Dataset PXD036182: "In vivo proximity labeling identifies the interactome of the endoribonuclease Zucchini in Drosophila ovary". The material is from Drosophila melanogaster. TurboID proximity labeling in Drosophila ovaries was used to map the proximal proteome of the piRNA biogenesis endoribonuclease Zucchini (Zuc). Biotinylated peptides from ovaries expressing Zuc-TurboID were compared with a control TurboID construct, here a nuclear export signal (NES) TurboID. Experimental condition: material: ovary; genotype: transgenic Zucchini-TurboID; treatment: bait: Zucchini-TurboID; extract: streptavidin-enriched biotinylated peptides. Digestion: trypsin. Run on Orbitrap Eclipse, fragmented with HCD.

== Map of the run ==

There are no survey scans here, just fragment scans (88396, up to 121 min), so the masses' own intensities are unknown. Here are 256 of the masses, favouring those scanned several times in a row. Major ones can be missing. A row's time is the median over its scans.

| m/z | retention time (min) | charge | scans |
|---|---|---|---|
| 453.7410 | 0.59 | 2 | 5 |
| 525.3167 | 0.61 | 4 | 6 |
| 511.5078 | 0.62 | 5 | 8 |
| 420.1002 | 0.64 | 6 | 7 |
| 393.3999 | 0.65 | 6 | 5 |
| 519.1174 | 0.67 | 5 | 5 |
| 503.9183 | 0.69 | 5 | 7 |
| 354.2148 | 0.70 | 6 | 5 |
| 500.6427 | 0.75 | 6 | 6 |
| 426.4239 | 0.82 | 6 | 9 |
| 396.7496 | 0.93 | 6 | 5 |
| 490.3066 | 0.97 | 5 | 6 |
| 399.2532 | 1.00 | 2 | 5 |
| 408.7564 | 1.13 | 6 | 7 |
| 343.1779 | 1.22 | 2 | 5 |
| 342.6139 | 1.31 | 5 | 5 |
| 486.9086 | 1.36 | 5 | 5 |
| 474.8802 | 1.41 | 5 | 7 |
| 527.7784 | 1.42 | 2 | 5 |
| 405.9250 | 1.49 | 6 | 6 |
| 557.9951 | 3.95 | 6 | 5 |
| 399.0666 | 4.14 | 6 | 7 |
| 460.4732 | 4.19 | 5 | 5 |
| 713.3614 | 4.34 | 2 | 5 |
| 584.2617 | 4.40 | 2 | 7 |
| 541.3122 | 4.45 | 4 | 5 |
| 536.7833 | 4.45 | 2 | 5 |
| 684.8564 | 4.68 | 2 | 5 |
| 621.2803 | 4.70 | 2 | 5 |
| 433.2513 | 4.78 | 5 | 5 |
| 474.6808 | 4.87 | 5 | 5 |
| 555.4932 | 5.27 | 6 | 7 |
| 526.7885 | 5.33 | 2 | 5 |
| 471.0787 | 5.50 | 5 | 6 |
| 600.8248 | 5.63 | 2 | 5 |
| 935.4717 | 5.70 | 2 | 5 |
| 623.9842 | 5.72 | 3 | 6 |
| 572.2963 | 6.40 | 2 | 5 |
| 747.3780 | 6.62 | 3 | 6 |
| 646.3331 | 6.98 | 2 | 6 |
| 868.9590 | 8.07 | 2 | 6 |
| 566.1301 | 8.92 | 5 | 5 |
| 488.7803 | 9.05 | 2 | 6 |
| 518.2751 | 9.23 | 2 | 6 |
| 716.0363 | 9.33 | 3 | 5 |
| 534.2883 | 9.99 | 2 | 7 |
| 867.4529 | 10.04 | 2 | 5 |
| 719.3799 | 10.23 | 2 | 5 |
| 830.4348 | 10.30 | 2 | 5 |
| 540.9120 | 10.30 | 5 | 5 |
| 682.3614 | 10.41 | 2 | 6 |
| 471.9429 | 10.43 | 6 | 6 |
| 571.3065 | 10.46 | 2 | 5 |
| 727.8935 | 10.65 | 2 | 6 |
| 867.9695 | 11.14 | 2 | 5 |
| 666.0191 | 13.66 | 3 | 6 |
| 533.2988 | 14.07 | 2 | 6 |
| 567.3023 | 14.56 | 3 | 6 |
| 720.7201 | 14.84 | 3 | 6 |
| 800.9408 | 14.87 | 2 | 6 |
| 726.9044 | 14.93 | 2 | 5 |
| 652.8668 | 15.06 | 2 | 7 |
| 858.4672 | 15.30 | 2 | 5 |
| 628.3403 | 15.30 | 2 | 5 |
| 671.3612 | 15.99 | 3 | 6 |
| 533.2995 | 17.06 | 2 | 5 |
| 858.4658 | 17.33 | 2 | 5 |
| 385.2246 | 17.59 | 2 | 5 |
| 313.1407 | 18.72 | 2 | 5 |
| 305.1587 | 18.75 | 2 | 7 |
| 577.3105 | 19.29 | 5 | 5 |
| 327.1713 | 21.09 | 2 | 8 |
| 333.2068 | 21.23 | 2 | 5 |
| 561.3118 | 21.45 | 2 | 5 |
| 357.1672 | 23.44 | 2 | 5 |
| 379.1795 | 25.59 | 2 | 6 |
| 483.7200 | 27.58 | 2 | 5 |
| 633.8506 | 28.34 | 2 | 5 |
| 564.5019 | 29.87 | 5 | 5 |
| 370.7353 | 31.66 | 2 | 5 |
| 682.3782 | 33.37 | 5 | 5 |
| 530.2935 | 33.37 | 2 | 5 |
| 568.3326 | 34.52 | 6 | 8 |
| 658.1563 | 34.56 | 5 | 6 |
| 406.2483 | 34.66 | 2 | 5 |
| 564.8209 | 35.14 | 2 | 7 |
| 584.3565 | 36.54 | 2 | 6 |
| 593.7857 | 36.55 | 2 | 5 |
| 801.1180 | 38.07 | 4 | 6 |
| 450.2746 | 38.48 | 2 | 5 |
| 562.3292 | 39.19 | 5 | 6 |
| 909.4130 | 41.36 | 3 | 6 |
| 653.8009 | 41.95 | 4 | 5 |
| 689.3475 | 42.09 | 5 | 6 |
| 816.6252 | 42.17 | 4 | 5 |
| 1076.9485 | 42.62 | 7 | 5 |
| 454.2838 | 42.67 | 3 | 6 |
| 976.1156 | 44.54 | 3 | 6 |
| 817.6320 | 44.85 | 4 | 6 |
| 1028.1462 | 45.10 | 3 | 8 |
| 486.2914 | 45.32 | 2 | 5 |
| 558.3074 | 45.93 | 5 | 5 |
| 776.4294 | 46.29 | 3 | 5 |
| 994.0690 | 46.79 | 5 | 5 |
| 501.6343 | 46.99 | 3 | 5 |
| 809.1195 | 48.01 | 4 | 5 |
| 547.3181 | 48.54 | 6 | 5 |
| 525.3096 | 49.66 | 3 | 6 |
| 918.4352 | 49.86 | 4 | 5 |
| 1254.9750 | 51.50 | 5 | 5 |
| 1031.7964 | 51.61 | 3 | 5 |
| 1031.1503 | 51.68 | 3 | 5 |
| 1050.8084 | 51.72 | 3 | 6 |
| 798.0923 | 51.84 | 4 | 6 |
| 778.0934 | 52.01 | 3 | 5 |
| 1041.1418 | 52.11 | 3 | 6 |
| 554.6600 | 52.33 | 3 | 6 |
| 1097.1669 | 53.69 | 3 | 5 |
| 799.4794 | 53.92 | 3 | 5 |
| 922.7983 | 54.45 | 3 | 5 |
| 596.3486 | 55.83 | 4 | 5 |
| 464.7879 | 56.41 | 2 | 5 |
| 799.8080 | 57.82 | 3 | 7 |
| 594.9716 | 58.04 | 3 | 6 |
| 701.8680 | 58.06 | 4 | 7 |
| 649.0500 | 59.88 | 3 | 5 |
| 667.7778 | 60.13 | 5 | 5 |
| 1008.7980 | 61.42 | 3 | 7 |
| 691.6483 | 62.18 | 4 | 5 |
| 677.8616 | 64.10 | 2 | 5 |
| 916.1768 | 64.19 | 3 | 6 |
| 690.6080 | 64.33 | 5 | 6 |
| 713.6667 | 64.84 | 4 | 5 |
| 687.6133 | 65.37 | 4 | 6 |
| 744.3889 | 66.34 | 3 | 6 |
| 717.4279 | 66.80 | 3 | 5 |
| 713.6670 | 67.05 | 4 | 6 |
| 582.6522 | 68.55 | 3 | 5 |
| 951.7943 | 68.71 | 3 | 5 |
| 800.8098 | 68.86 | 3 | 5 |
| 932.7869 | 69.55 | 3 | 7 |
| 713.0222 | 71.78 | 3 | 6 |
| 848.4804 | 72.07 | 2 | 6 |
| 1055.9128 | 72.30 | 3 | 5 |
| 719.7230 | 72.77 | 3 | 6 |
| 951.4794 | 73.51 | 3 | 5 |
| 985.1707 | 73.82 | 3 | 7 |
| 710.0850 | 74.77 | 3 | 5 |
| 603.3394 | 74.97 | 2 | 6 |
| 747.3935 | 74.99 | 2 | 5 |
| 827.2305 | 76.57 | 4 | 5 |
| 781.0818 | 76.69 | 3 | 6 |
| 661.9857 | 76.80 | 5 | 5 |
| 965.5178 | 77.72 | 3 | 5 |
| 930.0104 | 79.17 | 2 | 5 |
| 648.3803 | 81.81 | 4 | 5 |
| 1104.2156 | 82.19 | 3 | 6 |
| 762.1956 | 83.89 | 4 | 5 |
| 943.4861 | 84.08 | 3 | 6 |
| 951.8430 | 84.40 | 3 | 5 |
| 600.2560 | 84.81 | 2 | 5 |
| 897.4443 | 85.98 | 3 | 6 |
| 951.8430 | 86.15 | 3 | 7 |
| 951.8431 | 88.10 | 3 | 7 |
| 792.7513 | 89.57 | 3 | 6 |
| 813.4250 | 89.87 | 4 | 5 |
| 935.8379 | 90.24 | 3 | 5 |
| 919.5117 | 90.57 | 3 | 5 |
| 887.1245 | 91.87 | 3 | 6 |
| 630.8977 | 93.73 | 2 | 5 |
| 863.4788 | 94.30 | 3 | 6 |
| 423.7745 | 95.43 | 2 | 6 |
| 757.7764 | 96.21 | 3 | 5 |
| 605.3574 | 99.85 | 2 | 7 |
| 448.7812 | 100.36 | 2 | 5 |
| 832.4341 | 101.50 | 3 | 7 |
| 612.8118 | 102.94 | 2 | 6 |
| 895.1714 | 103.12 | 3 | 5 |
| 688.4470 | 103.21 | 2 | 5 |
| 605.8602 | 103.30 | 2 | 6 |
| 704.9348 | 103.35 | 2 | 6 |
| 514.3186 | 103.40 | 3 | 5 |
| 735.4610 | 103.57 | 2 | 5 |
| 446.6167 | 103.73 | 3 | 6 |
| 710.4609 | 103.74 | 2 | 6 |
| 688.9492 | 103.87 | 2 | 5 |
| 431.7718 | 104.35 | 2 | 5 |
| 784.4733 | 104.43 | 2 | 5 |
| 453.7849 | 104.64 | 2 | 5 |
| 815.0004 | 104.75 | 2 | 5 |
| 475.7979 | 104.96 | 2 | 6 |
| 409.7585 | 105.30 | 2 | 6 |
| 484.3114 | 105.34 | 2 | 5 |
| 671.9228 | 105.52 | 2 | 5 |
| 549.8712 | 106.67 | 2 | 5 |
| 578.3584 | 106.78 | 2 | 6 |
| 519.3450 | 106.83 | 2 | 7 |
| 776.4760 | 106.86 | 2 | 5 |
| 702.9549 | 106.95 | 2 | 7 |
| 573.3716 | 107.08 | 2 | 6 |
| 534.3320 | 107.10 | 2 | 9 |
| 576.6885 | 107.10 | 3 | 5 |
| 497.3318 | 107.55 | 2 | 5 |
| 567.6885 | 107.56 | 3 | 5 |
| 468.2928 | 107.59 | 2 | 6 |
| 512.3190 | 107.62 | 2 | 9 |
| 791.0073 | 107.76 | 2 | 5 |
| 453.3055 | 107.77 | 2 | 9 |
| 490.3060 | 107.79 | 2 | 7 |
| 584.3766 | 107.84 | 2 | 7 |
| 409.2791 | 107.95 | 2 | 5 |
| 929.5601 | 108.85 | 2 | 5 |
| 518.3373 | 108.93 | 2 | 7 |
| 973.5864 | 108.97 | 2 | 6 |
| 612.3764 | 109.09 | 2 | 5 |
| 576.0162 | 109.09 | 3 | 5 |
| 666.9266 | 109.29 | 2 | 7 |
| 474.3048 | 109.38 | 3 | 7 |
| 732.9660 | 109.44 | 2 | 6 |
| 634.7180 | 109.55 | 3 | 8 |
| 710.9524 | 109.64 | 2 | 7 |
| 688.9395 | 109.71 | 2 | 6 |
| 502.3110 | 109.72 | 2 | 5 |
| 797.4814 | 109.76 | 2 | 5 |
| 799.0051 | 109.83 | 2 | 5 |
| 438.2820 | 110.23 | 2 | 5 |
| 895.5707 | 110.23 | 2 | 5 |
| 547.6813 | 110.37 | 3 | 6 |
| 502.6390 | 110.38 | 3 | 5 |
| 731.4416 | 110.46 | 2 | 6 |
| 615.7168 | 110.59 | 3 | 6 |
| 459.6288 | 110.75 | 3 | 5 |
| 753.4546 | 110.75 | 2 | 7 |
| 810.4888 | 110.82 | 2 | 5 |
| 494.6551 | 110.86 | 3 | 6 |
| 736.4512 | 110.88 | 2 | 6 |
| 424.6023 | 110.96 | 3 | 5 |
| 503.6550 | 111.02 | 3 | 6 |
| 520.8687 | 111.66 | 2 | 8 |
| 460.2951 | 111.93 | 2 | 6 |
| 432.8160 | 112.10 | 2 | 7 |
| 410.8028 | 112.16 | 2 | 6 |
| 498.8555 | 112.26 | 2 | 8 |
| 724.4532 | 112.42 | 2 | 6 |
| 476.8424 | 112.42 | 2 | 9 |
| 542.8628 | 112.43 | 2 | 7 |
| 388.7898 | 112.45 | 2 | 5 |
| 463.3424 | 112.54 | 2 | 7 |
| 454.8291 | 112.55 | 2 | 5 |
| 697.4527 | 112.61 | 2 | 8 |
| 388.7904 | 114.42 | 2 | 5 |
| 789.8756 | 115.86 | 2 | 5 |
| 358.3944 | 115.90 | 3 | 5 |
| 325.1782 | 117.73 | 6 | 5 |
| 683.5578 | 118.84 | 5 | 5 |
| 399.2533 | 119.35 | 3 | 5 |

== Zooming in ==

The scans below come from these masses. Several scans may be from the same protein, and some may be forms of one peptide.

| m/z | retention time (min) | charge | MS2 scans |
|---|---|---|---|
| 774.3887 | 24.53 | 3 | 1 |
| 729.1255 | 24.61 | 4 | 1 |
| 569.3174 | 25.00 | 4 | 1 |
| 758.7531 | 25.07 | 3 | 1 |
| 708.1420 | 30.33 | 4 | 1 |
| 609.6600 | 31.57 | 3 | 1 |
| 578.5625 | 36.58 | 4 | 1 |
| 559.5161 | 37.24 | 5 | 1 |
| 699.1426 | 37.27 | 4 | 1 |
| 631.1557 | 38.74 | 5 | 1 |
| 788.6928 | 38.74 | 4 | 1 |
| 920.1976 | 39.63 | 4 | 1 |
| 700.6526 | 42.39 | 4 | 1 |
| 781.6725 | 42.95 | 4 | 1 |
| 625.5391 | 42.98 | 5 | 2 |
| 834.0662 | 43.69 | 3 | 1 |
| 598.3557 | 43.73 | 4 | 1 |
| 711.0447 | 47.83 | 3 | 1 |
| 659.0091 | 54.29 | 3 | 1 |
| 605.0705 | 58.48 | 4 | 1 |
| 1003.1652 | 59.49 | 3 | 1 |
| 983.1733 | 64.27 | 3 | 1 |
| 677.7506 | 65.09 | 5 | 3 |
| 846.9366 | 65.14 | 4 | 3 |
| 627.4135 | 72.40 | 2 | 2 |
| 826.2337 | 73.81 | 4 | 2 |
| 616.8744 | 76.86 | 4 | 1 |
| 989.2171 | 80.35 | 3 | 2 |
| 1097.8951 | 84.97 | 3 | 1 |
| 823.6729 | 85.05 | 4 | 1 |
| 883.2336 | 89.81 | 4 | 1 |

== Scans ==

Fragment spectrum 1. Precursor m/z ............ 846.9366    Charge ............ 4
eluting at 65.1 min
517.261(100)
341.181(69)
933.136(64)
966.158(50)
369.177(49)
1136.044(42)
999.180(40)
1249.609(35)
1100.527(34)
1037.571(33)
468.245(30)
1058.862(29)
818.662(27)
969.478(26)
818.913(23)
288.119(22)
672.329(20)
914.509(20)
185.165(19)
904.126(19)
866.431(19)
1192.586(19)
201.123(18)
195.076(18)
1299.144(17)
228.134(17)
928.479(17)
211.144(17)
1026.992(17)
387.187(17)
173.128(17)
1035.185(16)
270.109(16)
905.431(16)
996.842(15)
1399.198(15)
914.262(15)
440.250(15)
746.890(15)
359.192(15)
Assignments: 672.329 [y6]; 928.479 [y8 +QK]; 996.842 [y26+++]; 1035.185 [y27+++ +D]; 1058.862 [y28+++ +A]; 818.662 [y29++++ +P]; 211.144 [b2 +IP]; 818.913 [y29++++ isotope]
Possible identities: {"IPADGSLFGRYEQTASFFIDKLQKPDDVAR": "60%"}
Source protein: Apolipophorins (apolpp, Q9V496), if the peptide is right

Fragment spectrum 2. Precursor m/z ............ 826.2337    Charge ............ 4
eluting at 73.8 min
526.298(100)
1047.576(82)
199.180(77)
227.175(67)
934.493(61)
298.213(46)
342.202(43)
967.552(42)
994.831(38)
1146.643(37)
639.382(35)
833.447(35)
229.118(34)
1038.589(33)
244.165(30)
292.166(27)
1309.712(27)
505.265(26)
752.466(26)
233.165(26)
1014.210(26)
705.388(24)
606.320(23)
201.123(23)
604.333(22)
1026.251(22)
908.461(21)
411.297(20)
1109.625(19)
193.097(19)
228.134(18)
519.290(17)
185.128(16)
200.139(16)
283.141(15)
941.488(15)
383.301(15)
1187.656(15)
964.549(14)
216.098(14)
Assignments: 244.165 [y2 +PK]; 526.298 [y5 +PNA]; 639.382 [y6 +L]; 752.466 [y7 +L]; 967.552 [y9 +SQ]; 1038.589 [y10 +A]; 1109.625 [y11 +A]; 964.549 [y27+++]; 227.175 [b2 +LL]; 298.213 [b3 +A]; 411.297 [b4 +I]; 199.180 [a2]; 383.301 [a4]; 185.128 [internal LA]; 200.139 [internal LN-CO]; 201.123 [internal LS]; 216.098 [internal SQ]; 228.134 [internal LN]; 283.141 [internal PNA]
Possible identities: {"LLAILSLNIVKSVDKETLNQAASQLLPNAPK": "90%"}
Source protein: Apolipophorins (apolpp, Q9V496)
Probable second peptide in the scan: DLIYVLTQVSSAVSR [z=2] - 229.118 [b2]; 342.202 [b3]; 505.265 [b4]; 519.290 [y5]; 604.333 [b5]; 606.320 [y6]; 705.388 [y7]; 833.447 [y8]; 934.493 [y9]; 1047.576 [y10]; 1146.643 [y11]; 1309.712 [y12]

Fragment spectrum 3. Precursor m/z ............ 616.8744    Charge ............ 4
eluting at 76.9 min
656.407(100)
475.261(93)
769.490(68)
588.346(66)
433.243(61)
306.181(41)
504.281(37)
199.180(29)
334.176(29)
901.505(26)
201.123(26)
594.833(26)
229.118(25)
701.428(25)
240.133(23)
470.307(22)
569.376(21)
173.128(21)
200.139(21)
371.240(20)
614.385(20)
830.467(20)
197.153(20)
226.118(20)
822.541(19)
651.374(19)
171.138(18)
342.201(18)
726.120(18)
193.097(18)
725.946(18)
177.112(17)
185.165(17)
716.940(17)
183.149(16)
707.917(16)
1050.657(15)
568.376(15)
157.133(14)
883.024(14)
Assignments: 475.261 [y4]; 588.346 [y5 +L]; 701.428 [y6 +L]; 830.467 [y7 +E]; 901.505 [y8 +A]; 594.833 [y11++ +SSI]; 651.374 [y12++ +I]; 707.917 [y13++ +I]; 229.118 [b2 +LD]; 342.201 [b3 +L]; 1050.657 [b9]; 725.946 [b13++]; 716.940 [b13-H2O++]; 201.123 [a2]
Possible identities: {"LDLLKEKPIIISSIAELLGDRK": "99%"}
Source protein: Apolipophorins (apolpp, Q9V496)

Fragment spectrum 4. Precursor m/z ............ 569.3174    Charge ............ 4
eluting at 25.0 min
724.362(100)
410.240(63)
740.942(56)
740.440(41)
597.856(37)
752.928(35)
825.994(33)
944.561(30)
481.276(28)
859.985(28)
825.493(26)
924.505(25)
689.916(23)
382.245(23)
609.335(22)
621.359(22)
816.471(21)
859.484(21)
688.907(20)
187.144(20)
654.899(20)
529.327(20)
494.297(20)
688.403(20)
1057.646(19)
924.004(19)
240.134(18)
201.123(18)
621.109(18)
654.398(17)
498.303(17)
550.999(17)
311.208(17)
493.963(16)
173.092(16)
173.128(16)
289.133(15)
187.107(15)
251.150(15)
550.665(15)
Assignments: 688.403 [y12++]; 752.928 [y13++ +E]; 859.484 [y15++ +NV]; 924.004 [y16++ +E]; 410.240 [b5-H2O]; 688.907 [y12++ isotope]; 859.985 [y15++ isotope]; 924.505 [y16++ isotope]
Possible identities: {"AGSLVENVEIQYKNKQVGGIK": "60%"}
Source protein: Apolipophorins (apolpp, Q9V496), if the peptide is right

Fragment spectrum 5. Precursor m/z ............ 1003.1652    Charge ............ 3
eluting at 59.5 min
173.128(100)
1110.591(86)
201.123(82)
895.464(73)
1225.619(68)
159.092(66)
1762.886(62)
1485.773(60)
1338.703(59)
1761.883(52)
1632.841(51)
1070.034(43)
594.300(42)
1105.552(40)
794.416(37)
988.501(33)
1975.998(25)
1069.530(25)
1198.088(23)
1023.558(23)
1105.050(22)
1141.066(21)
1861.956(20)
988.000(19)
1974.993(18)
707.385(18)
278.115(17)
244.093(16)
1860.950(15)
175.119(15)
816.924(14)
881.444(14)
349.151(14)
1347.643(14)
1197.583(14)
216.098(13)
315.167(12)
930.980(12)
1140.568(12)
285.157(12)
Assignments: 175.119 [y1 +R]; 594.300 [y5]; 707.385 [y6 +L]; 794.416 [y7 +S]; 895.464 [y8 +T]; 1023.558 [y9 +K]; 1110.591 [y10 +S]; 1225.619 [y11 +D]; 1338.703 [y12 +L]; 1485.773 [y13 +F]; 1632.841 [y14 +F]; 816.924 [y14++]; 1761.883 [y15 +E]; 881.444 [y15++]; 1860.950 [y16 +V]; 930.980 [y16++]; 1974.993 [y17 +N]; 988.000 [y17++]; 1069.530 [y18++ +Y]; 1105.050 [y19++ +A]; 1140.568 [y20++ +A]; 1197.583 [y21++ +N]; 1347.643 [y24++ +GNE]; 201.123 [b2 +SL]; 173.128 [a2]; 216.098 [internal NE-CO]; 244.093 [internal NE]; 278.115 [internal YN]; 285.157 [internal IGN]; 349.151 [internal AYN]; 988.501 [y17++ isotope]; 1070.034 [y18++ isotope]; 1105.552 [y19++ isotope]; 1141.066 [y20++ isotope]; 1198.088 [y21++ isotope]; 1762.886 [y15 isotope]; 1861.956 [y16 isotope]; 1975.998 [y17 isotope]
Possible identities: {"SLIGNENAAYNVEFFLDSKTSLGQYAR": "99%"}
Source protein: Apolipophorins (apolpp, Q9V496)

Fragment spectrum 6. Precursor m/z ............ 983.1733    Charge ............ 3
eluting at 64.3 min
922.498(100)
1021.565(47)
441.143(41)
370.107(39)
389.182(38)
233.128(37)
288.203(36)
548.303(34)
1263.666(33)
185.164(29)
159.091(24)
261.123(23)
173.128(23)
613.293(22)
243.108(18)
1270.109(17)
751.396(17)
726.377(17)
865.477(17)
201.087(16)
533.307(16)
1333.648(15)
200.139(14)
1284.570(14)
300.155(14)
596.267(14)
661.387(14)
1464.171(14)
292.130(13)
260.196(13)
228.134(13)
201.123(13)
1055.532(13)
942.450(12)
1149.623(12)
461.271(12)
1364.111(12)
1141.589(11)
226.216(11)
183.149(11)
Assignments: 260.196 [y2 +LK]; 461.271 [y4 +SN]; 548.303 [y5 +S]; 661.387 [y6 +I]; 865.477 [y8 +GF]; 922.498 [y9 +G]; 1021.565 [y10 +V]; 1149.623 [y11 +Q]; 1263.666 [y12 +N]; 201.087 [b2 +AE]; 300.155 [b3 +V]; 613.293 [b6 +ANQ]; 726.377 [b7 +I]; 942.450 [b9 +SE]; 1055.532 [b10 +I]; 596.267 [b6-NH3]; 173.128 [internal IS-CO]; 200.139 [internal QV-CO]; 201.123 [internal IS]; 228.134 [internal QV]; 243.108 [internal NQ]
Possible identities: {"AEVANQISEIVNSETVNQVGGFISSNLK": "99%"}
Source protein: Apolipophorins (apolpp, Q9V496)

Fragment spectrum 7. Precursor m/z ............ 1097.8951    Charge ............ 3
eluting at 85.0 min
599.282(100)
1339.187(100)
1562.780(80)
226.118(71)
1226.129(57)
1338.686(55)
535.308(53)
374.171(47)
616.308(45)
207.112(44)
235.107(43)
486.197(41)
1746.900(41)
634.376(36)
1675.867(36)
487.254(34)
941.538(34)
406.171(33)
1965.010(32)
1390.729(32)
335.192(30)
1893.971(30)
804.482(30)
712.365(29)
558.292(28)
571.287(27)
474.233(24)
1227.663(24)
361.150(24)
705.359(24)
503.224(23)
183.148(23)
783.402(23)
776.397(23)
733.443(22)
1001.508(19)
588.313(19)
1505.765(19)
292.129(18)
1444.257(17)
Assignments: 335.192 [y3 +TSK]; 535.308 [y5 +SI]; 634.376 [y6 +V]; 733.443 [y7 +V]; 804.482 [y8 +A]; 941.538 [y9 +H]; 1227.663 [y12 +SAQ]; 1390.729 [y13 +Y]; 1505.765 [y14 +D]; 1562.780 [y15 +G]; 1675.867 [y16 +L]; 1746.900 [y17 +A]; 1893.971 [y18 +F]; 1965.010 [y19 +A]; 1226.129 [y23++]; 1338.686 [y25++ +PQ]; 235.107 [b2 +AY]; 292.129 [b3 +G]; 406.171 [b4 +N]; 503.224 [b5 +P]; 616.308 [b6 +L]; 486.197 [b5-NH3]; 599.282 [b6-NH3]; 207.112 [a2]; 588.313 [a6]; 226.118 [internal PQ]; 374.171 [internal PFE]; 487.254 [internal PFEI]; 558.292 [internal PFEIA]; 705.359 [internal PFEIAF]; 712.365 [internal PQPFEI]; 1339.187 [y25++ isotope]
Possible identities: {"AYGNPLPQPFEIAFALGDYSAQHAVVSITSK": "99%"}
Source protein: Apolipophorins (apolpp, Q9V496)

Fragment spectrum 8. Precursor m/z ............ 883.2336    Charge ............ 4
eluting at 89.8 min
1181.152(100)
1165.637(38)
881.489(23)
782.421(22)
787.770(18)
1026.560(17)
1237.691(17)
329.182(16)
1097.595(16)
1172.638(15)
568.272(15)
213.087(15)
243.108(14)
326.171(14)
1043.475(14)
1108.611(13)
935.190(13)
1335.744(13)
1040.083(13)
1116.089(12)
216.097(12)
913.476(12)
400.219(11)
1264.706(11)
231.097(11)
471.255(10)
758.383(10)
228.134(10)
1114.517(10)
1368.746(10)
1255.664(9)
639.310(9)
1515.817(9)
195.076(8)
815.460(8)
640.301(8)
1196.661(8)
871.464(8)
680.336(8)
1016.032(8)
Assignments: 782.421 [y6]; 881.489 [y7 +V]; 1108.611 [y9 +NL]; 1165.637 [y10 +G]; 1264.706 [y11 +V]; 1335.744 [y12 +A]; 1040.083 [y18++]; 1181.152 [y21++ +PNA]; 787.770 [y21+++]; 1237.691 [y22++ +L]; 231.097 [b2 +ET]; 1172.638 [y21-NH3++]; 213.087 [b2-H2O]; 326.171 [b3-H2O]; 568.272 [b5-H2O]; 639.310 [b6-H2O]; 216.097 [internal SQ]; 228.134 [internal LN]; 243.108 [internal NQ]; 329.182 [internal TLN]; 400.219 [internal ASQL]
Possible identities: {"ETLNQAASQLLPNAPKELYIAVGNLVAKYC[Carbamidomethyl]LK": "90%"}
Source protein: Apolipophorins (apolpp, Q9V496)

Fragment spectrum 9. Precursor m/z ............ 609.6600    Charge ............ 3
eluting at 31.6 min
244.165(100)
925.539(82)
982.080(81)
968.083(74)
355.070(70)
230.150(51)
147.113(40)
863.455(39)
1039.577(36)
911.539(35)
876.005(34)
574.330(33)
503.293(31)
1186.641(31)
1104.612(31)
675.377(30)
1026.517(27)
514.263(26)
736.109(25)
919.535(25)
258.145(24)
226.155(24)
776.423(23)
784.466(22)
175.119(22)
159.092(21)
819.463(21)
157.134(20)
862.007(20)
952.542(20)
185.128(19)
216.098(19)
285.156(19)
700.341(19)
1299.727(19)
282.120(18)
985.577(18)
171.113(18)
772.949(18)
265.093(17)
Assignments: 147.113 [y1 +K]; 952.542 [y9]; 1039.577 [y10 +S]; 1186.641 [y11 +F]; 1299.727 [y12 +I]; 216.098 [a2]
Possible identities: {"NENGIIFSGTATYALKK": "90%"}
Source protein: Apolipophorins (apolpp, Q9V496)

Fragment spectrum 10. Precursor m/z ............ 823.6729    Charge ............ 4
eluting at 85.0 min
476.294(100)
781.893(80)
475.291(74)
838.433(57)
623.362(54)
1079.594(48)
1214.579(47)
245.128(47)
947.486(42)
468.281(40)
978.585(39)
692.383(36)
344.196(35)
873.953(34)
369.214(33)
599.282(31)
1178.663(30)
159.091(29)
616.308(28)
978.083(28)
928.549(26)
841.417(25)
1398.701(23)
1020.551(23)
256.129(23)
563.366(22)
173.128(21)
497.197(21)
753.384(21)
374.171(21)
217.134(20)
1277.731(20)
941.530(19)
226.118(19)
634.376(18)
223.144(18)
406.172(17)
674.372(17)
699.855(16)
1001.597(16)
Same neutral mass as scan 7, in a different charge state and at about the same time. Recurring here: scan 7's b4, b6, y6 and y9.
Assignments: 634.376 [y6]; 941.530 [y9 +HAV]; 753.384 [y14++]; 781.893 [y15++ +G]; 838.433 [y16++ +L]; 873.953 [y17++ +A]; 947.486 [y18++ +F]; 406.172 [b4]; 616.308 [b6 +PL]; 841.417 [b8 +PQ]; 1214.579 [b11 +PFE]; 1398.701 [b13 +IA]; 599.282 [b6-NH3]; 374.171 [internal PFE]
Possible identities: {"AYGNPLPQPFEIAFALGDYSAQHAVVSITSK": "90%"}
Source protein: Apolipophorins (apolpp, Q9V496)

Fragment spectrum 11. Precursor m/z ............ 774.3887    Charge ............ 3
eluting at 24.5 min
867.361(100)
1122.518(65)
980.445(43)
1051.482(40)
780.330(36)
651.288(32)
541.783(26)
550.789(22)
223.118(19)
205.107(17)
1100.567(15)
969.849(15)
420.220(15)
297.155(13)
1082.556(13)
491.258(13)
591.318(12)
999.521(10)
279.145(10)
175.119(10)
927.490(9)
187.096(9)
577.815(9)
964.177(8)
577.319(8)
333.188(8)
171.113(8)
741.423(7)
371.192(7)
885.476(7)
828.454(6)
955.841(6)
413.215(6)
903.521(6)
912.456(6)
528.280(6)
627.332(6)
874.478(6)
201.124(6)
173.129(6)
Assignments: 175.119 [y1 +R]; 333.188 [y3 +TG]; 420.220 [y4 +S]; 491.258 [y5 +A]; 651.288 [y6 +C[Carbamidomethyl]]; 780.330 [y7 +E]; 867.361 [y8 +S]; 980.445 [y9 +L]; 1051.482 [y10 +A]; 1122.518 [y11 +A]; 171.113 [b2 +GL]; 413.215 [b5 +GNA]; 741.423 [b8 +KSL]; 828.454 [b9 +S]; 885.476 [b10 +G]; 999.521 [b11 +N]; 1100.567 [b12 +T]; 550.789 [b12++]; 1082.556 [b12-H2O]; 541.783 [b12-H2O++]; 591.318 [b13-H2O++]; 627.332 [b14-NH3++]; 173.129 [internal SL-CO]; 201.124 [internal SL]
Possible identities: {"GLGNAKSLSGNTVAALSEC[Carbamidomethyl]ASTGR": "99%"}
Source protein: Apolipophorins (apolpp, Q9V496)

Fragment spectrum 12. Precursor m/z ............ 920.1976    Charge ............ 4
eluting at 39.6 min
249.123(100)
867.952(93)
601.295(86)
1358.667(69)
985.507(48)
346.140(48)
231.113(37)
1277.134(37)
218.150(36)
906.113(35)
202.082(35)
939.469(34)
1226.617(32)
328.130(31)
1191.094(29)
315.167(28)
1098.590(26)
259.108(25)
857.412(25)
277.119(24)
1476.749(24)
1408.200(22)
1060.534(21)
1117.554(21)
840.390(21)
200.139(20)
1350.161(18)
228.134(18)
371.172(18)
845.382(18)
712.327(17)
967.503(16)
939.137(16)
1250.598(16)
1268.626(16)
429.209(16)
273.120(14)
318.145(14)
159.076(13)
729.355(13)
Assignments: 218.150 [y2 +AK]; 601.295 [y6]; 729.355 [y7 +Q]; 857.412 [y8 +Q]; 429.209 [y8++]; 985.507 [y9 +K]; 1098.590 [y10 +I]; 1476.749 [y13 +SYQ]; 967.503 [y17++]; 1060.534 [y19++ +GE]; 1117.554 [y20++ +N]; 1191.094 [y21++ +F]; 1226.617 [y22++ +A]; 1277.134 [y23++ +T]; 1358.667 [y24++ +Y]; 906.113 [y24+++]; 1408.200 [y25++ +V]; 939.137 [y25+++]; 277.119 [b2 +EF]; 200.139 [y2-H2O]; 315.167 [y3-H2O]; 712.327 [y7-NH3]; 840.390 [y8-NH3]; 1268.626 [y23-NH3++]; 1350.161 [y24-NH3++]; 259.108 [b2-H2O]; 346.140 [b3-H2O]; 845.382 [b8-H2O]; 249.123 [a2]; 159.076 [internal SA]; 202.082 [internal NS]; 228.134 [internal NL]; 273.120 [internal SAN]; 939.469 [y25+++ isotope]
Possible identities: {"EFSANSNLVYTAFNGEKSEISYQIKQQPNGDAK": "99%"}
Source protein: Apolipophorins (apolpp, Q9V496)

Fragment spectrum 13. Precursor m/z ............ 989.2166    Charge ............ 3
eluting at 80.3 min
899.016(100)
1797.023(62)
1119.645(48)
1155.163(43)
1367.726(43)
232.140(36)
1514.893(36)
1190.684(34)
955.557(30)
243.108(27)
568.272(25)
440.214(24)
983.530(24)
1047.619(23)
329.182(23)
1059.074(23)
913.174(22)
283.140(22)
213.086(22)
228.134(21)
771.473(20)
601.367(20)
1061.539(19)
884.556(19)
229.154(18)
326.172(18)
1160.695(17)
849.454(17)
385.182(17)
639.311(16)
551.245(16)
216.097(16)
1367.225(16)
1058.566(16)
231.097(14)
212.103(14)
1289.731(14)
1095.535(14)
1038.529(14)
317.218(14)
Relative to scan 8, this peptide measures about 564.28 Da lighter. The peaks in common include scan 8's b2. Shifted by that mass, divided by the ion's charge: that scan's y7 to 317.218 (y3 here), y10 to 601.367 (y6 here), y12 to 771.473 (y8 here), y21++ to 899.016 (y17++ here), y22++ to 955.557 (y18++ here).
Assignments: 317.218 [y3 +VAK]; 601.367 [y6 +GNL]; 771.473 [y8 +AV]; 884.556 [y9 +I]; 1047.619 [y10 +Y]; 1160.695 [y11 +L]; 1514.893 [y14 +PKE]; 1797.023 [y17 +PNA]; 899.016 [y17++]; 955.557 [y18++ +L]; 1119.645 [y21++ +SQL]; 1155.163 [y22++ +A]; 1190.684 [y23++ +A]; 231.097 [b2 +ET]; 213.086 [b2-H2O]; 326.172 [b3-H2O]; 440.214 [b4-H2O]; 568.272 [b5-H2O]; 639.311 [b6-H2O]; 1038.529 [b10-H2O]; 212.103 [internal PN]; 216.097 [internal SQ]; 228.134 [internal LN]; 243.108 [internal NQ]; 283.140 [internal PNA]; 329.182 [internal TLN]; 385.182 [internal NQAA]
Possible identities: {"ETLNQAASQLLPNAPKELYIAVGNLVAK": "99%"}
Source protein: Apolipophorins (apolpp, Q9V496)

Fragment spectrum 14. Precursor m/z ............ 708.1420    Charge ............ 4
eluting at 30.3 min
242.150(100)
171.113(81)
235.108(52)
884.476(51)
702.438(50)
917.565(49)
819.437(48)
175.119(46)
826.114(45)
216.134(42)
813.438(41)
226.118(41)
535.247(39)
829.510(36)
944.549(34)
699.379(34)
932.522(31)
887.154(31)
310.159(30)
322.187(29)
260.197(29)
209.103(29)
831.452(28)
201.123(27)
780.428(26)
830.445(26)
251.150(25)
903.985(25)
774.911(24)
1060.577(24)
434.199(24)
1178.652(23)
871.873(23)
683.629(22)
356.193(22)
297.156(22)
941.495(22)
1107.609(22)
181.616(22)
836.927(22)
Assignments: 260.197 [y2 +LK]; 702.438 [y6]; 917.565 [y8 +SK]; 1060.577 [y18++]; 887.154 [y23+++]; 171.113 [b2 +VA]; 242.150 [b3 +A]; 322.187 [internal ALH]
Possible identities: {"VAALHAFSKVKC[Carbamidomethyl]EETLQSKSLELLK": "90%"}
Source protein: Apolipophorins (apolpp, Q9V496)

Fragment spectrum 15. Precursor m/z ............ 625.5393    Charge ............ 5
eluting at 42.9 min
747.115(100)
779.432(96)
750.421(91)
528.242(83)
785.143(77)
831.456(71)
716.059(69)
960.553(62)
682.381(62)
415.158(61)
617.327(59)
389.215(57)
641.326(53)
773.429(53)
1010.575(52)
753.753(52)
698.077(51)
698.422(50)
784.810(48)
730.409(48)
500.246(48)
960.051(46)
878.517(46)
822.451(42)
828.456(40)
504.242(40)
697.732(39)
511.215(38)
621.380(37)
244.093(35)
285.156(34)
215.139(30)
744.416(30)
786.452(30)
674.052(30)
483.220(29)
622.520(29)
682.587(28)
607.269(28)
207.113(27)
Assignments: 389.215 [y4]; 504.242 [y5 +D]; 617.327 [y6 +I]; 730.409 [y7 +I]; 831.456 [y8 +T]; 786.452 [y14++]; 878.517 [y16++ +AL]; 960.051 [y17++ +Y]; 1010.575 [y18++ +T]; 674.052 [y18+++]; 697.732 [y19+++ +A]; 750.421 [y21+++ +GT]; 779.432 [y22+++ +S]; 828.456 [y23+++ +F]; 244.093 [b2 +NE]; 415.158 [b4 +NG]; 528.242 [b5 +I]; 641.326 [b6 +I]; 511.215 [b5-NH3]; 500.246 [a5]; 215.139 [internal TI]; 285.156 [internal NGI]; 960.553 [y17++ isotope]
Possible identities: {"NENGIIFSGTATYALKKELNKTIIDGQGK": "99%"}
Source protein: Apolipophorins (apolpp, Q9V496)

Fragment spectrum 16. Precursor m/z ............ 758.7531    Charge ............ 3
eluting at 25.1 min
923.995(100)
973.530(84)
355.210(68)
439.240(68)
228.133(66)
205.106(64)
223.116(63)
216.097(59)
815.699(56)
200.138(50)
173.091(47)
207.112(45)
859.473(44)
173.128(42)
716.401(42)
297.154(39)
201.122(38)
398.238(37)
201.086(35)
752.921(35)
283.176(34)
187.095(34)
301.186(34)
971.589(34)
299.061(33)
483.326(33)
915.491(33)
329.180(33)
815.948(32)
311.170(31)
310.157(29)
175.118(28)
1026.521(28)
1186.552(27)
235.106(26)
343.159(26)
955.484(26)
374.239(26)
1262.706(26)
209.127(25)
Assignments: 374.239 [y4]; 301.186 [y6++ +QV]; 971.589 [y9 +KNK]; 1262.706 [y11 +QY]; 752.921 [y13++ +EI]; 859.473 [y15++ +NV]; 923.995 [y16++ +E]; 973.530 [y17++ +V]; 216.097 [b3 +AGS]; 329.180 [b4 +L]; 915.491 [y16-NH3++]; 311.170 [b4-H2O]; 228.133 [internal GGI]; 343.159 [internal VEN]
Possible identities: {"AGSLVENVEIQYKNKQVGGIK": "90%"}
Source protein: Apolipophorins (apolpp, Q9V496)

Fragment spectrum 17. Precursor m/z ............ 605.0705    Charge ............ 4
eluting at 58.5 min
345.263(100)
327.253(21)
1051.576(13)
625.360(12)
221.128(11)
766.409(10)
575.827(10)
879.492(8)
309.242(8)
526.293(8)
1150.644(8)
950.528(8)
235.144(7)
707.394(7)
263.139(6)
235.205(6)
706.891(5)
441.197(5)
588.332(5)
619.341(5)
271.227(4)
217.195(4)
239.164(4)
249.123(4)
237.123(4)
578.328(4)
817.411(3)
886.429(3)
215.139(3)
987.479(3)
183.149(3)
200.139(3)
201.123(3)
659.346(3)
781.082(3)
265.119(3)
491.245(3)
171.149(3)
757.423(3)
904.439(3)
Assignments: 491.245 [y4]; 619.341 [y5 +K]; 766.409 [y6 +F]; 879.492 [y7 +L]; 950.528 [y8 +A]; 1051.576 [y9 +T]; 526.293 [y9++]; 1150.644 [y10 +V]; 575.827 [y10++]; 625.360 [y11++ +V]; 706.891 [y12++ +Y]; 757.423 [y13++ +T]; 249.123 [b2 +TF]; 817.411 [b7]; 904.439 [b8 +S]; 237.123 [y4-H2O++]; 886.429 [b8-H2O]; 987.479 [b9-H2O]; 221.128 [a2]; 441.197 [internal PLDD]; 707.394 [y12++ isotope]
Possible identities: {"TFKPLDDSTYVVTALFKQTDK": "99%"}
Source protein: Apolipophorins (apolpp, Q9V496)

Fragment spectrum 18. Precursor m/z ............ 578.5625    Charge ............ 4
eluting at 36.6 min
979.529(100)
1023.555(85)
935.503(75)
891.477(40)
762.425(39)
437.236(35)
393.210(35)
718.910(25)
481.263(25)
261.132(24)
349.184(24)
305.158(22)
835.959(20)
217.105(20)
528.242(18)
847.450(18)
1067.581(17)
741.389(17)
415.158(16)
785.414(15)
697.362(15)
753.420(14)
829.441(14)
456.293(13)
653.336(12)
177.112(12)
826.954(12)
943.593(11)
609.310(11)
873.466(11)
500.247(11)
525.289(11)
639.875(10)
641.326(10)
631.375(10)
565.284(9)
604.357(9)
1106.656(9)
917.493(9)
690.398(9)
Compared with scan 15, this peptide measures about 812.44 Da lighter. The peaks in common include scan 15's b4, b5 and b6. Moved by the same mass, divided by the ion's charge: that scan's y18++ to 604.357 (y10++ here).
Assignments: 631.375 [y5]; 943.593 [y8 +ALK]; 1106.656 [y9 +Y]; 604.357 [y10++ +T]; 639.875 [y11++ +A]; 690.398 [y12++ +T]; 718.910 [y13++ +G]; 762.425 [y14++ +S]; 835.959 [y15++ +F]; 415.158 [b4]; 528.242 [b5 +I]; 641.326 [b6 +I]; 753.420 [y14-H2O++]; 826.954 [y15-H2O++]; 500.247 [a5]
Possible identities: {"NENGIIFSGTATYALKKELNK": "99%"}
Source protein: Apolipophorins (apolpp, Q9V496)

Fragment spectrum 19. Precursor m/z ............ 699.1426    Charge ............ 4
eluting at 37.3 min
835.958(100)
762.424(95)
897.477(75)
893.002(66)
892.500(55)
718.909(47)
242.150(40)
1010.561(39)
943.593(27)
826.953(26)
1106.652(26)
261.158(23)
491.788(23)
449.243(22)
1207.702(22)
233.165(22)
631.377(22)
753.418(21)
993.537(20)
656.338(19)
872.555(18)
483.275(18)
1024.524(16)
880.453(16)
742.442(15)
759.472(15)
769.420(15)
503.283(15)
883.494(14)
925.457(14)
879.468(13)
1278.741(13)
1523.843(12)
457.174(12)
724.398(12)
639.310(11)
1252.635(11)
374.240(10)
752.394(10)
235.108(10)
Against scan 18, this peptide measures about 482.32 Da heavier. Shared peaks include scan 18's y5, y8, y9, y13++, y14++ and y15++. Shifted by that mass: scan 18's b4 to 897.477 (b8 here), b5 to 1010.561 (b9 here).
Assignments: 261.158 [y2 +NK]; 374.240 [y3 +L]; 503.283 [y4 +E]; 631.377 [y5 +K]; 759.472 [y6 +K]; 872.555 [y7 +L]; 943.593 [y8 +A]; 1106.652 [y9 +Y]; 1207.702 [y10 +T]; 1278.741 [y11 +A]; 718.909 [y13++ +GT]; 1523.843 [y14 +S]; 762.424 [y14++]; 835.958 [y15++ +F]; 892.500 [y16++ +I]; 242.150 [b2 +IQ]; 897.477 [b8]; 449.243 [b8++]; 1010.561 [b9 +I]; 742.442 [y6-NH3]; 753.418 [y14-H2O++]; 826.953 [y15-H2O++]; 883.494 [y16-H2O++]; 233.165 [b4-H2O++]; 879.468 [b8-H2O]; 880.453 [b8-NH3]; 993.537 [b9-NH3]; 235.108 [internal FS]; 893.002 [y16++ isotope]
Possible identities: {"IQLKNENGIIFSGTATYALKKELNK": "99%"}
Source protein: Apolipophorins (apolpp, Q9V496)

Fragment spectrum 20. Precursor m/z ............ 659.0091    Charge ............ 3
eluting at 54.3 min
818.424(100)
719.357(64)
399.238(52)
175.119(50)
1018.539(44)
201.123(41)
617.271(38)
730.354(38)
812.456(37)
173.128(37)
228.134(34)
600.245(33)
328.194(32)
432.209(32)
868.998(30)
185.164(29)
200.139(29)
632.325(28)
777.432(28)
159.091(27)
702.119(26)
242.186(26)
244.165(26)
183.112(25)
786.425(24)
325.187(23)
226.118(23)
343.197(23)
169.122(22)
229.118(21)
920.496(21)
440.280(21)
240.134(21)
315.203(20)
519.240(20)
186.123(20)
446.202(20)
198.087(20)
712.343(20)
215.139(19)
Assignments: 519.240 [y4]; 632.325 [y5 +I]; 719.357 [y6 +S]; 818.424 [y7 +V]; 1018.539 [y9 +SI]; 617.271 [b5]; 730.354 [b6 +I]; 600.245 [b5-NH3]; 712.343 [b6-H2O]
Possible identities: {"QC[Carbamidomethyl]TNLIVQSIVSIDEQK": "90%"}
Source protein: Apolipophorins (apolpp, Q9V496)

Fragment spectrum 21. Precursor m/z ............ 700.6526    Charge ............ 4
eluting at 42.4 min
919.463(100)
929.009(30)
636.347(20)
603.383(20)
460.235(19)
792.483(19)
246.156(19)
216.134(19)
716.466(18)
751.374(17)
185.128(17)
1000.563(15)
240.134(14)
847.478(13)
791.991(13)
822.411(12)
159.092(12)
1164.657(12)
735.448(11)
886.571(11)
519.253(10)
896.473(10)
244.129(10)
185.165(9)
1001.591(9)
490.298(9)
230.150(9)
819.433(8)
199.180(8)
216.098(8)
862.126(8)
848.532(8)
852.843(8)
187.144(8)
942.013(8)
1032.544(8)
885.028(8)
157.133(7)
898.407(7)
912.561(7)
Assignments: 636.347 [y6]; 751.374 [y7 +D]; 822.411 [y8 +A]; 919.463 [y9 +P]; 460.235 [y9++]; 1032.544 [y10 +I]; 185.128 [b2 +LA]; 157.133 [a2]
Possible identities: {"LALPKRQILFETTQKIPADGSLFGR": "90%"}
Source protein: Apolipophorins (apolpp, Q9V496)

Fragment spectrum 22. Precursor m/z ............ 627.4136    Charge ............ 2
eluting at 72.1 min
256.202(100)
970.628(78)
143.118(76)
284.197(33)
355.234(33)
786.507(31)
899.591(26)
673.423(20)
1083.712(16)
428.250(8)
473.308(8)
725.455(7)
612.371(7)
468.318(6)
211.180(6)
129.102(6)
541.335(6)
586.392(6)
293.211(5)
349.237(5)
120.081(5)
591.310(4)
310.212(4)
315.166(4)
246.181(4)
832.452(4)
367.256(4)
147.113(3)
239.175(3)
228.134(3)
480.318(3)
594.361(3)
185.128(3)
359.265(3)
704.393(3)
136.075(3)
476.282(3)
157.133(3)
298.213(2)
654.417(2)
Assignments: 147.113 [y1 +K]; 246.181 [y2 +V]; 359.265 [y3 +I]; 473.308 [y4 +N]; 586.392 [y5 +L]; 673.423 [y6 +S]; 786.507 [y7 +L]; 899.591 [y8 +I]; 970.628 [y9 +A]; 1083.712 [y10 +L]; 284.197 [b2 +[Carbamidomethyl]-LL]; 355.234 [b3 +A]; 468.318 [b4 +I]; 129.102 [y1-H2O]; 143.118 [a1]; 256.202 [a2]; 157.133 [internal LA-CO]; 185.128 [internal LA]; 228.134 [internal LN]; 298.213 [internal LAI]; 315.166 [internal SLN]; 428.250 [internal LSLN]
Possible identities: {"[Carbamidomethyl]-LLAILSLNIVK": "85%"}
Source protein: Apolipophorins (apolpp, Q9V496)

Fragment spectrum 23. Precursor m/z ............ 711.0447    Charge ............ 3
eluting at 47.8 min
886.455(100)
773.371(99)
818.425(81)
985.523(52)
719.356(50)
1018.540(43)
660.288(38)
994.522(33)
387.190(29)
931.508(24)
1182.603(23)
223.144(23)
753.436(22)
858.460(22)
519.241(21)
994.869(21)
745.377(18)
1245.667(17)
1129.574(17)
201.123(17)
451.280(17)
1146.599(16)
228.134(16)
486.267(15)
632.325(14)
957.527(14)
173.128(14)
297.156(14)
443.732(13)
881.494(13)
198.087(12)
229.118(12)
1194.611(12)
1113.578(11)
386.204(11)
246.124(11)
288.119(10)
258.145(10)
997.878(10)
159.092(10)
Compared with scan 20, this peptide measures about 156.11 Da heavier. The peaks in common include that scan's y4, y5, y6, y7 and y9. Shifted by that mass: that scan's b5 to 773.371 (b6 here), b6 to 886.455 (b7 here).
Assignments: 519.241 [y4]; 632.325 [y5 +I]; 719.356 [y6 +S]; 818.425 [y7 +V]; 931.508 [y8 +I]; 1018.540 [y9 +S]; 1146.599 [y10 +Q]; 1245.667 [y11 +V]; 660.288 [b5]; 773.371 [b6 +L]; 387.190 [b6++]; 886.455 [b7 +I]; 443.732 [b7++]; 985.523 [b8 +V]; 1113.578 [b9 +Q]; 258.145 [y2-NH3]; 386.204 [y3-H2O]; 1129.574 [y10-NH3]; 1182.603 [b10-H2O]; 745.377 [a6]; 858.460 [a7]; 957.527 [a8]; 173.128 [internal SI-CO]; 201.123 [internal SI]; 228.134 [internal NL]; 229.118 [internal ID]
Possible identities: {"RQC[Carbamidomethyl]TNLIVQSIVSIDEQK": "99%"}
Source protein: Apolipophorins (apolpp, Q9V496)

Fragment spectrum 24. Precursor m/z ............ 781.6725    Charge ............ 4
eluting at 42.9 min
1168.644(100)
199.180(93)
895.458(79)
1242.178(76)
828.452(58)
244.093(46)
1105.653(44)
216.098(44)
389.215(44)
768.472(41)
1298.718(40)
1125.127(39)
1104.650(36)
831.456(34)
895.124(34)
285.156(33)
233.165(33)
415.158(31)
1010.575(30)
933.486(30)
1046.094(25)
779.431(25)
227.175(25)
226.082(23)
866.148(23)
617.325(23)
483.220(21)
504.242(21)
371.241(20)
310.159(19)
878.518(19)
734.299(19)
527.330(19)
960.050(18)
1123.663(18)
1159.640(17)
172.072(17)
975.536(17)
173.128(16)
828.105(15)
The same neutral mass as scan 15, at another charge and at about the same time. Shared peaks include scan 15's y5, y6, y8, y16++, y17++, y18++, y22+++ and y23+++.
Assignments: 389.215 [y4]; 504.242 [y5 +D]; 617.325 [y6 +I]; 831.456 [y8 +TI]; 878.518 [y16++]; 960.050 [y17++ +Y]; 1010.575 [y18++ +T]; 1046.094 [y19++ +A]; 1125.127 [y21++ +GT]; 1168.644 [y22++ +S]; 779.431 [y22+++]; 1242.178 [y23++ +F]; 828.452 [y23+++]; 1298.718 [y24++ +I]; 866.148 [y24+++]; 244.093 [b2 +NE]; 415.158 [b4 +NG]; 1159.640 [y22-H2O++]; 226.082 [b2-H2O]; 216.098 [a2]; 172.072 [internal NG]; 199.180 [internal II-CO]; 227.175 [internal II]; 285.156 [internal NGI]
Possible identities: {"NENGIIFSGTATYALKKELNKTIIDGQGK": "99%"}
Source protein: Apolipophorins (apolpp, Q9V496)

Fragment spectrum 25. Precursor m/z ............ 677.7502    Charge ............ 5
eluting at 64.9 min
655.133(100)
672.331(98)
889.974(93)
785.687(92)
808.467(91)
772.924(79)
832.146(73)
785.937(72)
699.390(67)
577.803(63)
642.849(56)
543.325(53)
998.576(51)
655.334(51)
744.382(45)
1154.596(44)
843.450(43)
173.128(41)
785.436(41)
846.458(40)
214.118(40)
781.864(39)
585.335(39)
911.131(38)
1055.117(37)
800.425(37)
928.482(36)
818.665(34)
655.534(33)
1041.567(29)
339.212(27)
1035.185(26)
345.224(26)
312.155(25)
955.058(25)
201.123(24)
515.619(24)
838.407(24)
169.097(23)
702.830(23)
Assignments: 345.224 [y3 +VAR]; 672.331 [y6 +PDD]; 800.425 [y7 +K]; 928.482 [y8 +Q]; 1041.567 [y9 +L]; 585.335 [y10++ +K]; 642.849 [y11++ +D]; 699.390 [y12++ +I]; 772.924 [y13++ +F]; 515.619 [y13+++]; 846.458 [y14++ +F]; 889.974 [y15++ +S]; 911.131 [y23+++]; 1035.185 [y27+++]; 655.133 [y29^5 +PA]; 838.407 [b16-H2O++]; 655.334 [y29^5 isotope]; 655.534 [y29^5 2nd isotope]
Possible identities: {"IPADGSLFGRYEQTASFFIDKLQKPDDVAR": "90%"}
Source protein: Apolipophorins (apolpp, Q9V496)

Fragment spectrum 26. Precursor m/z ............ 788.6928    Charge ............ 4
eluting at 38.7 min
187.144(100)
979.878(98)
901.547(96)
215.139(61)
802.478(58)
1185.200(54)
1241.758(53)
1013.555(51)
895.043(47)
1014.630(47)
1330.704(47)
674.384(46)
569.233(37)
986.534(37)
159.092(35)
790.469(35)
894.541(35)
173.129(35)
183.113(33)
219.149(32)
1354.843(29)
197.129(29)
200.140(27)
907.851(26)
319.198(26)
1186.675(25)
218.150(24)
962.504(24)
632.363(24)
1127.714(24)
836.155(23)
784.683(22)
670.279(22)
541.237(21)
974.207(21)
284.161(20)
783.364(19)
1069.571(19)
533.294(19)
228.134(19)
Assignments: 218.150 [y2 +AK]; 319.198 [y3 +T]; 674.384 [y6 +NQL]; 802.478 [y7 +K]; 901.547 [y8 +V]; 1014.630 [y9 +I]; 1127.714 [y10 +L]; 1241.758 [y11 +N]; 1354.843 [y12 +L]; 894.541 [y16++]; 1185.200 [y21++]; 790.469 [y21+++]; 836.155 [y22+++ +H]; 907.851 [y24+++ +SQ]; 979.878 [y26+++ +SE]; 1013.555 [y27+++ +T]; 215.139 [b2 +LT]; 783.364 [b7]; 1069.571 [b19++]; 200.140 [y2-H2O]; 197.129 [b2-H2O]; 284.161 [b3-H2O]; 187.144 [a2]; 228.134 [internal LN]; 895.043 [y16++ isotope]
Possible identities: {"LTSESQHPQDKISFAKLNLIVKNQLTAK": "99%"}
Source protein: Apolipophorins (apolpp, Q9V496)

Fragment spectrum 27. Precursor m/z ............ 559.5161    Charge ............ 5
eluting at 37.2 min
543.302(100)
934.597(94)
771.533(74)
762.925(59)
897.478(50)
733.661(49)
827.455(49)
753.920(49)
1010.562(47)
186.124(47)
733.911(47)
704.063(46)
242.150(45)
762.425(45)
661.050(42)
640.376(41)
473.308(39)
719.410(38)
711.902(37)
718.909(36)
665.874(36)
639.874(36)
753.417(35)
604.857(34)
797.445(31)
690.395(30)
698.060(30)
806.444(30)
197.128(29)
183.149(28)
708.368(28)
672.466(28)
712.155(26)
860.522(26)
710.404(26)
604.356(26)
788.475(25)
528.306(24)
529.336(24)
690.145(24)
The same neutral mass as scan 19, at another charge and at about the same time. Shared peaks include that scan's b2, b8, b9, y13++ and y14++.
Assignments: 604.356 [y10++]; 639.874 [y11++ +A]; 690.395 [y12++ +T]; 718.909 [y13++ +G]; 762.425 [y14++ +S]; 242.150 [b2 +IQ]; 897.478 [b8]; 1010.562 [b9 +I]; 753.417 [y14-H2O++]; 604.857 [y10++ isotope]; 640.376 [y11++ isotope]; 719.410 [y13++ isotope]; 753.920 [y14-H2O++ isotope]; 762.925 [y14++ isotope]
Possible identities: {"IQLKNENGIIFSGTATYALKKELNK": "90%"}
Source protein: Apolipophorins (apolpp, Q9V496)

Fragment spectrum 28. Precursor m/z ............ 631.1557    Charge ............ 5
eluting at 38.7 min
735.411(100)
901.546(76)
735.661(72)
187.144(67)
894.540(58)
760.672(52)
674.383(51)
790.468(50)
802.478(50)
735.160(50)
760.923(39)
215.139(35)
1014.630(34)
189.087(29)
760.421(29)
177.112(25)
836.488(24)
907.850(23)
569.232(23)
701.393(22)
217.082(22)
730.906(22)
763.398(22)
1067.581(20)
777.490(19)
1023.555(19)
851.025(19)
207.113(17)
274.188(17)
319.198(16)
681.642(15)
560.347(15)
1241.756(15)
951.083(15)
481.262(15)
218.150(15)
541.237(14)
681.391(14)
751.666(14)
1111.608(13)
The same neutral mass as scan 26, at another charge and at about the same time. Shared peaks include that scan's y6, y7, y8, y9, y11, y16++, y21+++ and y24+++.
Assignments: 218.150 [y2 +AK]; 319.198 [y3 +T]; 674.383 [y6 +NQL]; 802.478 [y7 +K]; 901.546 [y8 +V]; 1014.630 [y9 +I]; 1241.756 [y11 +NL]; 777.490 [y14++ +AKL]; 851.025 [y15++ +F]; 894.540 [y16++ +S]; 951.083 [y17++ +I]; 790.468 [y21+++]; 907.850 [y24+++ +SQH]; 215.139 [b2 +LT]; 187.144 [a2]; 189.087 [internal TS]; 217.082 [internal SE]
Possible identities: {"LTSESQHPQDKISFAKLNLIVKNQLTAK": "99%"}
Source protein: Apolipophorins (apolpp, Q9V496)

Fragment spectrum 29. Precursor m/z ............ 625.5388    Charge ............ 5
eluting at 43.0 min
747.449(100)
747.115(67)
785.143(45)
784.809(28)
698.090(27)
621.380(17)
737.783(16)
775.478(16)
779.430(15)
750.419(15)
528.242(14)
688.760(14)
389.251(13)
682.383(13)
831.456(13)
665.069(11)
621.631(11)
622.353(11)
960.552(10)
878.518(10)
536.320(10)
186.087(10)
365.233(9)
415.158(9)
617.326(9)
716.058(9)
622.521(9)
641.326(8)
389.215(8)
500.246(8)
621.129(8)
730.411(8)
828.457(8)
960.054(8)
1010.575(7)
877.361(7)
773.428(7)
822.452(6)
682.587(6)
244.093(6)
The same precursor as scan 15 and at about the same time. Shared peaks include scan 15's y7, y8, y16++, y17++, y18++, y21+++, y22+++ and y23+++.
Assignments: 389.215 [y4]; 617.326 [y6 +ID]; 730.411 [y7 +I]; 831.456 [y8 +T]; 878.518 [y16++]; 960.054 [y17++ +Y]; 1010.575 [y18++ +T]; 750.419 [y21+++ +GTA]; 779.430 [y22+++ +S]; 828.457 [y23+++ +F]; 244.093 [b2 +NE]; 415.158 [b4 +NG]; 528.242 [b5 +I]; 641.326 [b6 +I]; 500.246 [a5]; 960.552 [y17++ isotope]
Possible identities: {"NENGIIFSGTATYALKKELNKTIIDGQGK": "90%"}
Source protein: Apolipophorins (apolpp, Q9V496)

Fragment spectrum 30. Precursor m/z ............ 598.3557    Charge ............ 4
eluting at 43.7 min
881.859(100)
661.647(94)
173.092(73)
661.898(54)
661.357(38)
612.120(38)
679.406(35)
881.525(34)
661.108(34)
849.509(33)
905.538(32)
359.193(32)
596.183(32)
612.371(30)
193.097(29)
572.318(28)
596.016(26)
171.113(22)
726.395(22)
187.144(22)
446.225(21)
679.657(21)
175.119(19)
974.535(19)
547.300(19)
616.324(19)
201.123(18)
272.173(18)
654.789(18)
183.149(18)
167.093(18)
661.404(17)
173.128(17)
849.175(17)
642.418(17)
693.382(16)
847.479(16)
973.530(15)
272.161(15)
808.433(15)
Assignments: -
Possible identities: not identified

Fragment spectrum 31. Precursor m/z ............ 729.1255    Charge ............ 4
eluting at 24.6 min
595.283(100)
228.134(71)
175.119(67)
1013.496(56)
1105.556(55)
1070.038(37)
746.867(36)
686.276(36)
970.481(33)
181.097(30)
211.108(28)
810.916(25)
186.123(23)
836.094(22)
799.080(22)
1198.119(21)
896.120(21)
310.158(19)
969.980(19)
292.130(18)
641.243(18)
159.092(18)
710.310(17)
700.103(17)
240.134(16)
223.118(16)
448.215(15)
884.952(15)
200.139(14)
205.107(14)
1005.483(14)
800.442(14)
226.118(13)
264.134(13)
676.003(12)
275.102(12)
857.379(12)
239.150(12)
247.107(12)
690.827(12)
Assignments: 175.119 [y1 +R]; 448.215 [y4 +GTD]; 595.283 [y5 +F]; 710.310 [y6 +D]; 857.379 [y7 +F]; 746.867 [y12++]; 810.916 [y13++ +K]; 969.980 [y16++ +GNF]; 1013.496 [y17++ +S]; 676.003 [y17+++]; 1070.038 [y18++ +L]; 1105.556 [y19++ +A]; 1198.119 [y21++ +GK]; 799.080 [y21+++]; 896.120 [y23+++ +YQ]; 228.134 [b2 +VQ]; 211.108 [b2-NH3]; 200.139 [a2]; 186.123 [internal GK]; 264.134 [internal QY-CO]; 292.130 [internal QY]; 970.481 [y16++ isotope]
Possible identities: {"VQYQGKALSGNFKLTRQHFDFGTDR": "99%"}
Source protein: Apolipophorins (apolpp, Q9V496)

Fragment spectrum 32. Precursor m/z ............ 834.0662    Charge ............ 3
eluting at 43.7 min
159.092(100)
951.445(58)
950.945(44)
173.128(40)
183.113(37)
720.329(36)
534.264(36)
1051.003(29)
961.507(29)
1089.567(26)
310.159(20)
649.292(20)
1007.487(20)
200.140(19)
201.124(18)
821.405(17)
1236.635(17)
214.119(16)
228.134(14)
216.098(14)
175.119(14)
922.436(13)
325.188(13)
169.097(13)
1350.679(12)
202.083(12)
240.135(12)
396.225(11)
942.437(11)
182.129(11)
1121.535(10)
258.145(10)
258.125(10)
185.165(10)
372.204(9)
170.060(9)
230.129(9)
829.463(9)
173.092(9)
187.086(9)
Assignments: 175.119 [y1 +R]; 534.264 [y5]; 649.292 [y6 +D]; 720.329 [y7 +A]; 961.507 [y9 +KL]; 1089.567 [y10 +Q]; 1236.635 [y11 +F]; 1350.679 [y12 +N]; 821.405 [y15++ +GSF]; 922.436 [y17++ +SD]; 950.945 [y18++ +G]; 1007.487 [y19++ +I]; 1051.003 [y20++ +S]; 214.119 [b3 +AAA]; 942.437 [y18-NH3++]; 173.128 [internal SI-CO]; 183.113 [internal SI-H2O]; 201.124 [internal SI]; 202.083 [internal SN]; 230.129 [internal AW-CO]; 240.135 [internal SIG-H2O]; 258.125 [internal AW]; 258.145 [internal SIG]; 159.092 [Imm-W]; 951.445 [y18++ isotope]
Possible identities: {"AAAWSIGSDGSFNFQKLADSNSAR": "99%"}
Source protein: Apolipophorins (apolpp, Q9V496)

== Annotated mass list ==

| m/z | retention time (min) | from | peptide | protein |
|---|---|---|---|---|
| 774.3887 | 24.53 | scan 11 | GLGNAKSLSGNTVAALSEC[Carbamidomethyl]ASTGR | apolpp |
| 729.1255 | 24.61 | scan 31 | VQYQGKALSGNFKLTRQHFDFGTDR | apolpp |
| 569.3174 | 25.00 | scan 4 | AGSLVENVEIQYKNKQVGGIK (uncertain) | apolpp, if the peptide is right |
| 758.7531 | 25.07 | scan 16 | AGSLVENVEIQYKNKQVGGIK | apolpp |
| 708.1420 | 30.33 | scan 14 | VAALHAFSKVKC[Carbamidomethyl]EETLQSKSLELLK | apolpp |
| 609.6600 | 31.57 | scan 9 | NENGIIFSGTATYALKK | apolpp |
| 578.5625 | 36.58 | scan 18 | NENGIIFSGTATYALKKELNK | apolpp |
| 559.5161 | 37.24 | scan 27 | IQLKNENGIIFSGTATYALKKELNK | apolpp |
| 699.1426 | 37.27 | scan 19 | IQLKNENGIIFSGTATYALKKELNK | apolpp |
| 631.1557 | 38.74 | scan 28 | LTSESQHPQDKISFAKLNLIVKNQLTAK | apolpp |
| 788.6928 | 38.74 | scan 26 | LTSESQHPQDKISFAKLNLIVKNQLTAK | apolpp |
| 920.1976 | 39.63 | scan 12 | EFSANSNLVYTAFNGEKSEISYQIKQQPNGDAK | apolpp |
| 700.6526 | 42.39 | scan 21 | LALPKRQILFETTQKIPADGSLFGR | apolpp |
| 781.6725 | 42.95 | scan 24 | NENGIIFSGTATYALKKELNKTIIDGQGK | apolpp |
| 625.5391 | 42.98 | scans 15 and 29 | NENGIIFSGTATYALKKELNKTIIDGQGK | apolpp |
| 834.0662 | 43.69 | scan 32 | AAAWSIGSDGSFNFQKLADSNSAR | apolpp |
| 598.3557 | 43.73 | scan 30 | unknown | - |
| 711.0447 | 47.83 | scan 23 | RQC[Carbamidomethyl]TNLIVQSIVSIDEQK | apolpp |
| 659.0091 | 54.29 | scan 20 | QC[Carbamidomethyl]TNLIVQSIVSIDEQK | apolpp |
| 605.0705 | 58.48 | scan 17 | TFKPLDDSTYVVTALFKQTDK | apolpp |
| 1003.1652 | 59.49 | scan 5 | SLIGNENAAYNVEFFLDSKTSLGQYAR | apolpp |
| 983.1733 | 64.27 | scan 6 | AEVANQISEIVNSETVNQVGGFISSNLK | apolpp |
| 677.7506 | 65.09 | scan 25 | IPADGSLFGRYEQTASFFIDKLQKPDDVAR | apolpp |
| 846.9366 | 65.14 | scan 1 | IPADGSLFGRYEQTASFFIDKLQKPDDVAR (uncertain) | apolpp, if the peptide is right |
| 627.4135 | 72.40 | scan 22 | [Carbamidomethyl]-LLAILSLNIVK | apolpp |
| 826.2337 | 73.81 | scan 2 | LLAILSLNIVKSVDKETLNQAASQLLPNAPK | apolpp |
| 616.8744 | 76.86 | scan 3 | LDLLKEKPIIISSIAELLGDRK | apolpp |
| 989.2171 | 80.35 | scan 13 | ETLNQAASQLLPNAPKELYIAVGNLVAK | apolpp |
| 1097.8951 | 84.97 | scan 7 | AYGNPLPQPFEIAFALGDYSAQHAVVSITSK | apolpp |
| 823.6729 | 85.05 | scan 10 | AYGNPLPQPFEIAFALGDYSAQHAVVSITSK | apolpp |
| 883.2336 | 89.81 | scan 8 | ETLNQAASQLLPNAPKELYIAVGNLVAKYC[Carbamidomethyl]LK | apolpp |

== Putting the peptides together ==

- Scans 2, 3, 5, 6, 7, 8, 9, 10, 11, 12, 13, 14, 15, 16, 17, 18, 19, 20, 21, 22, 23, 24, 25, 26, 27, 28, 29, 31 and 32: 24 peptides of Apolipophorins (apolpp, Q9V496). These scans cover residues 386-432, 471-494, 500-524, 546-573, 1217-1261, 1401-1428, 1594-1626, 1634-1664, 1712-1738, 1836-1856, 1877-1898, 1956-2013, 2052-2069 and 2136-2180 of its 3351 residues. Scans 1 and 4 may belong here too.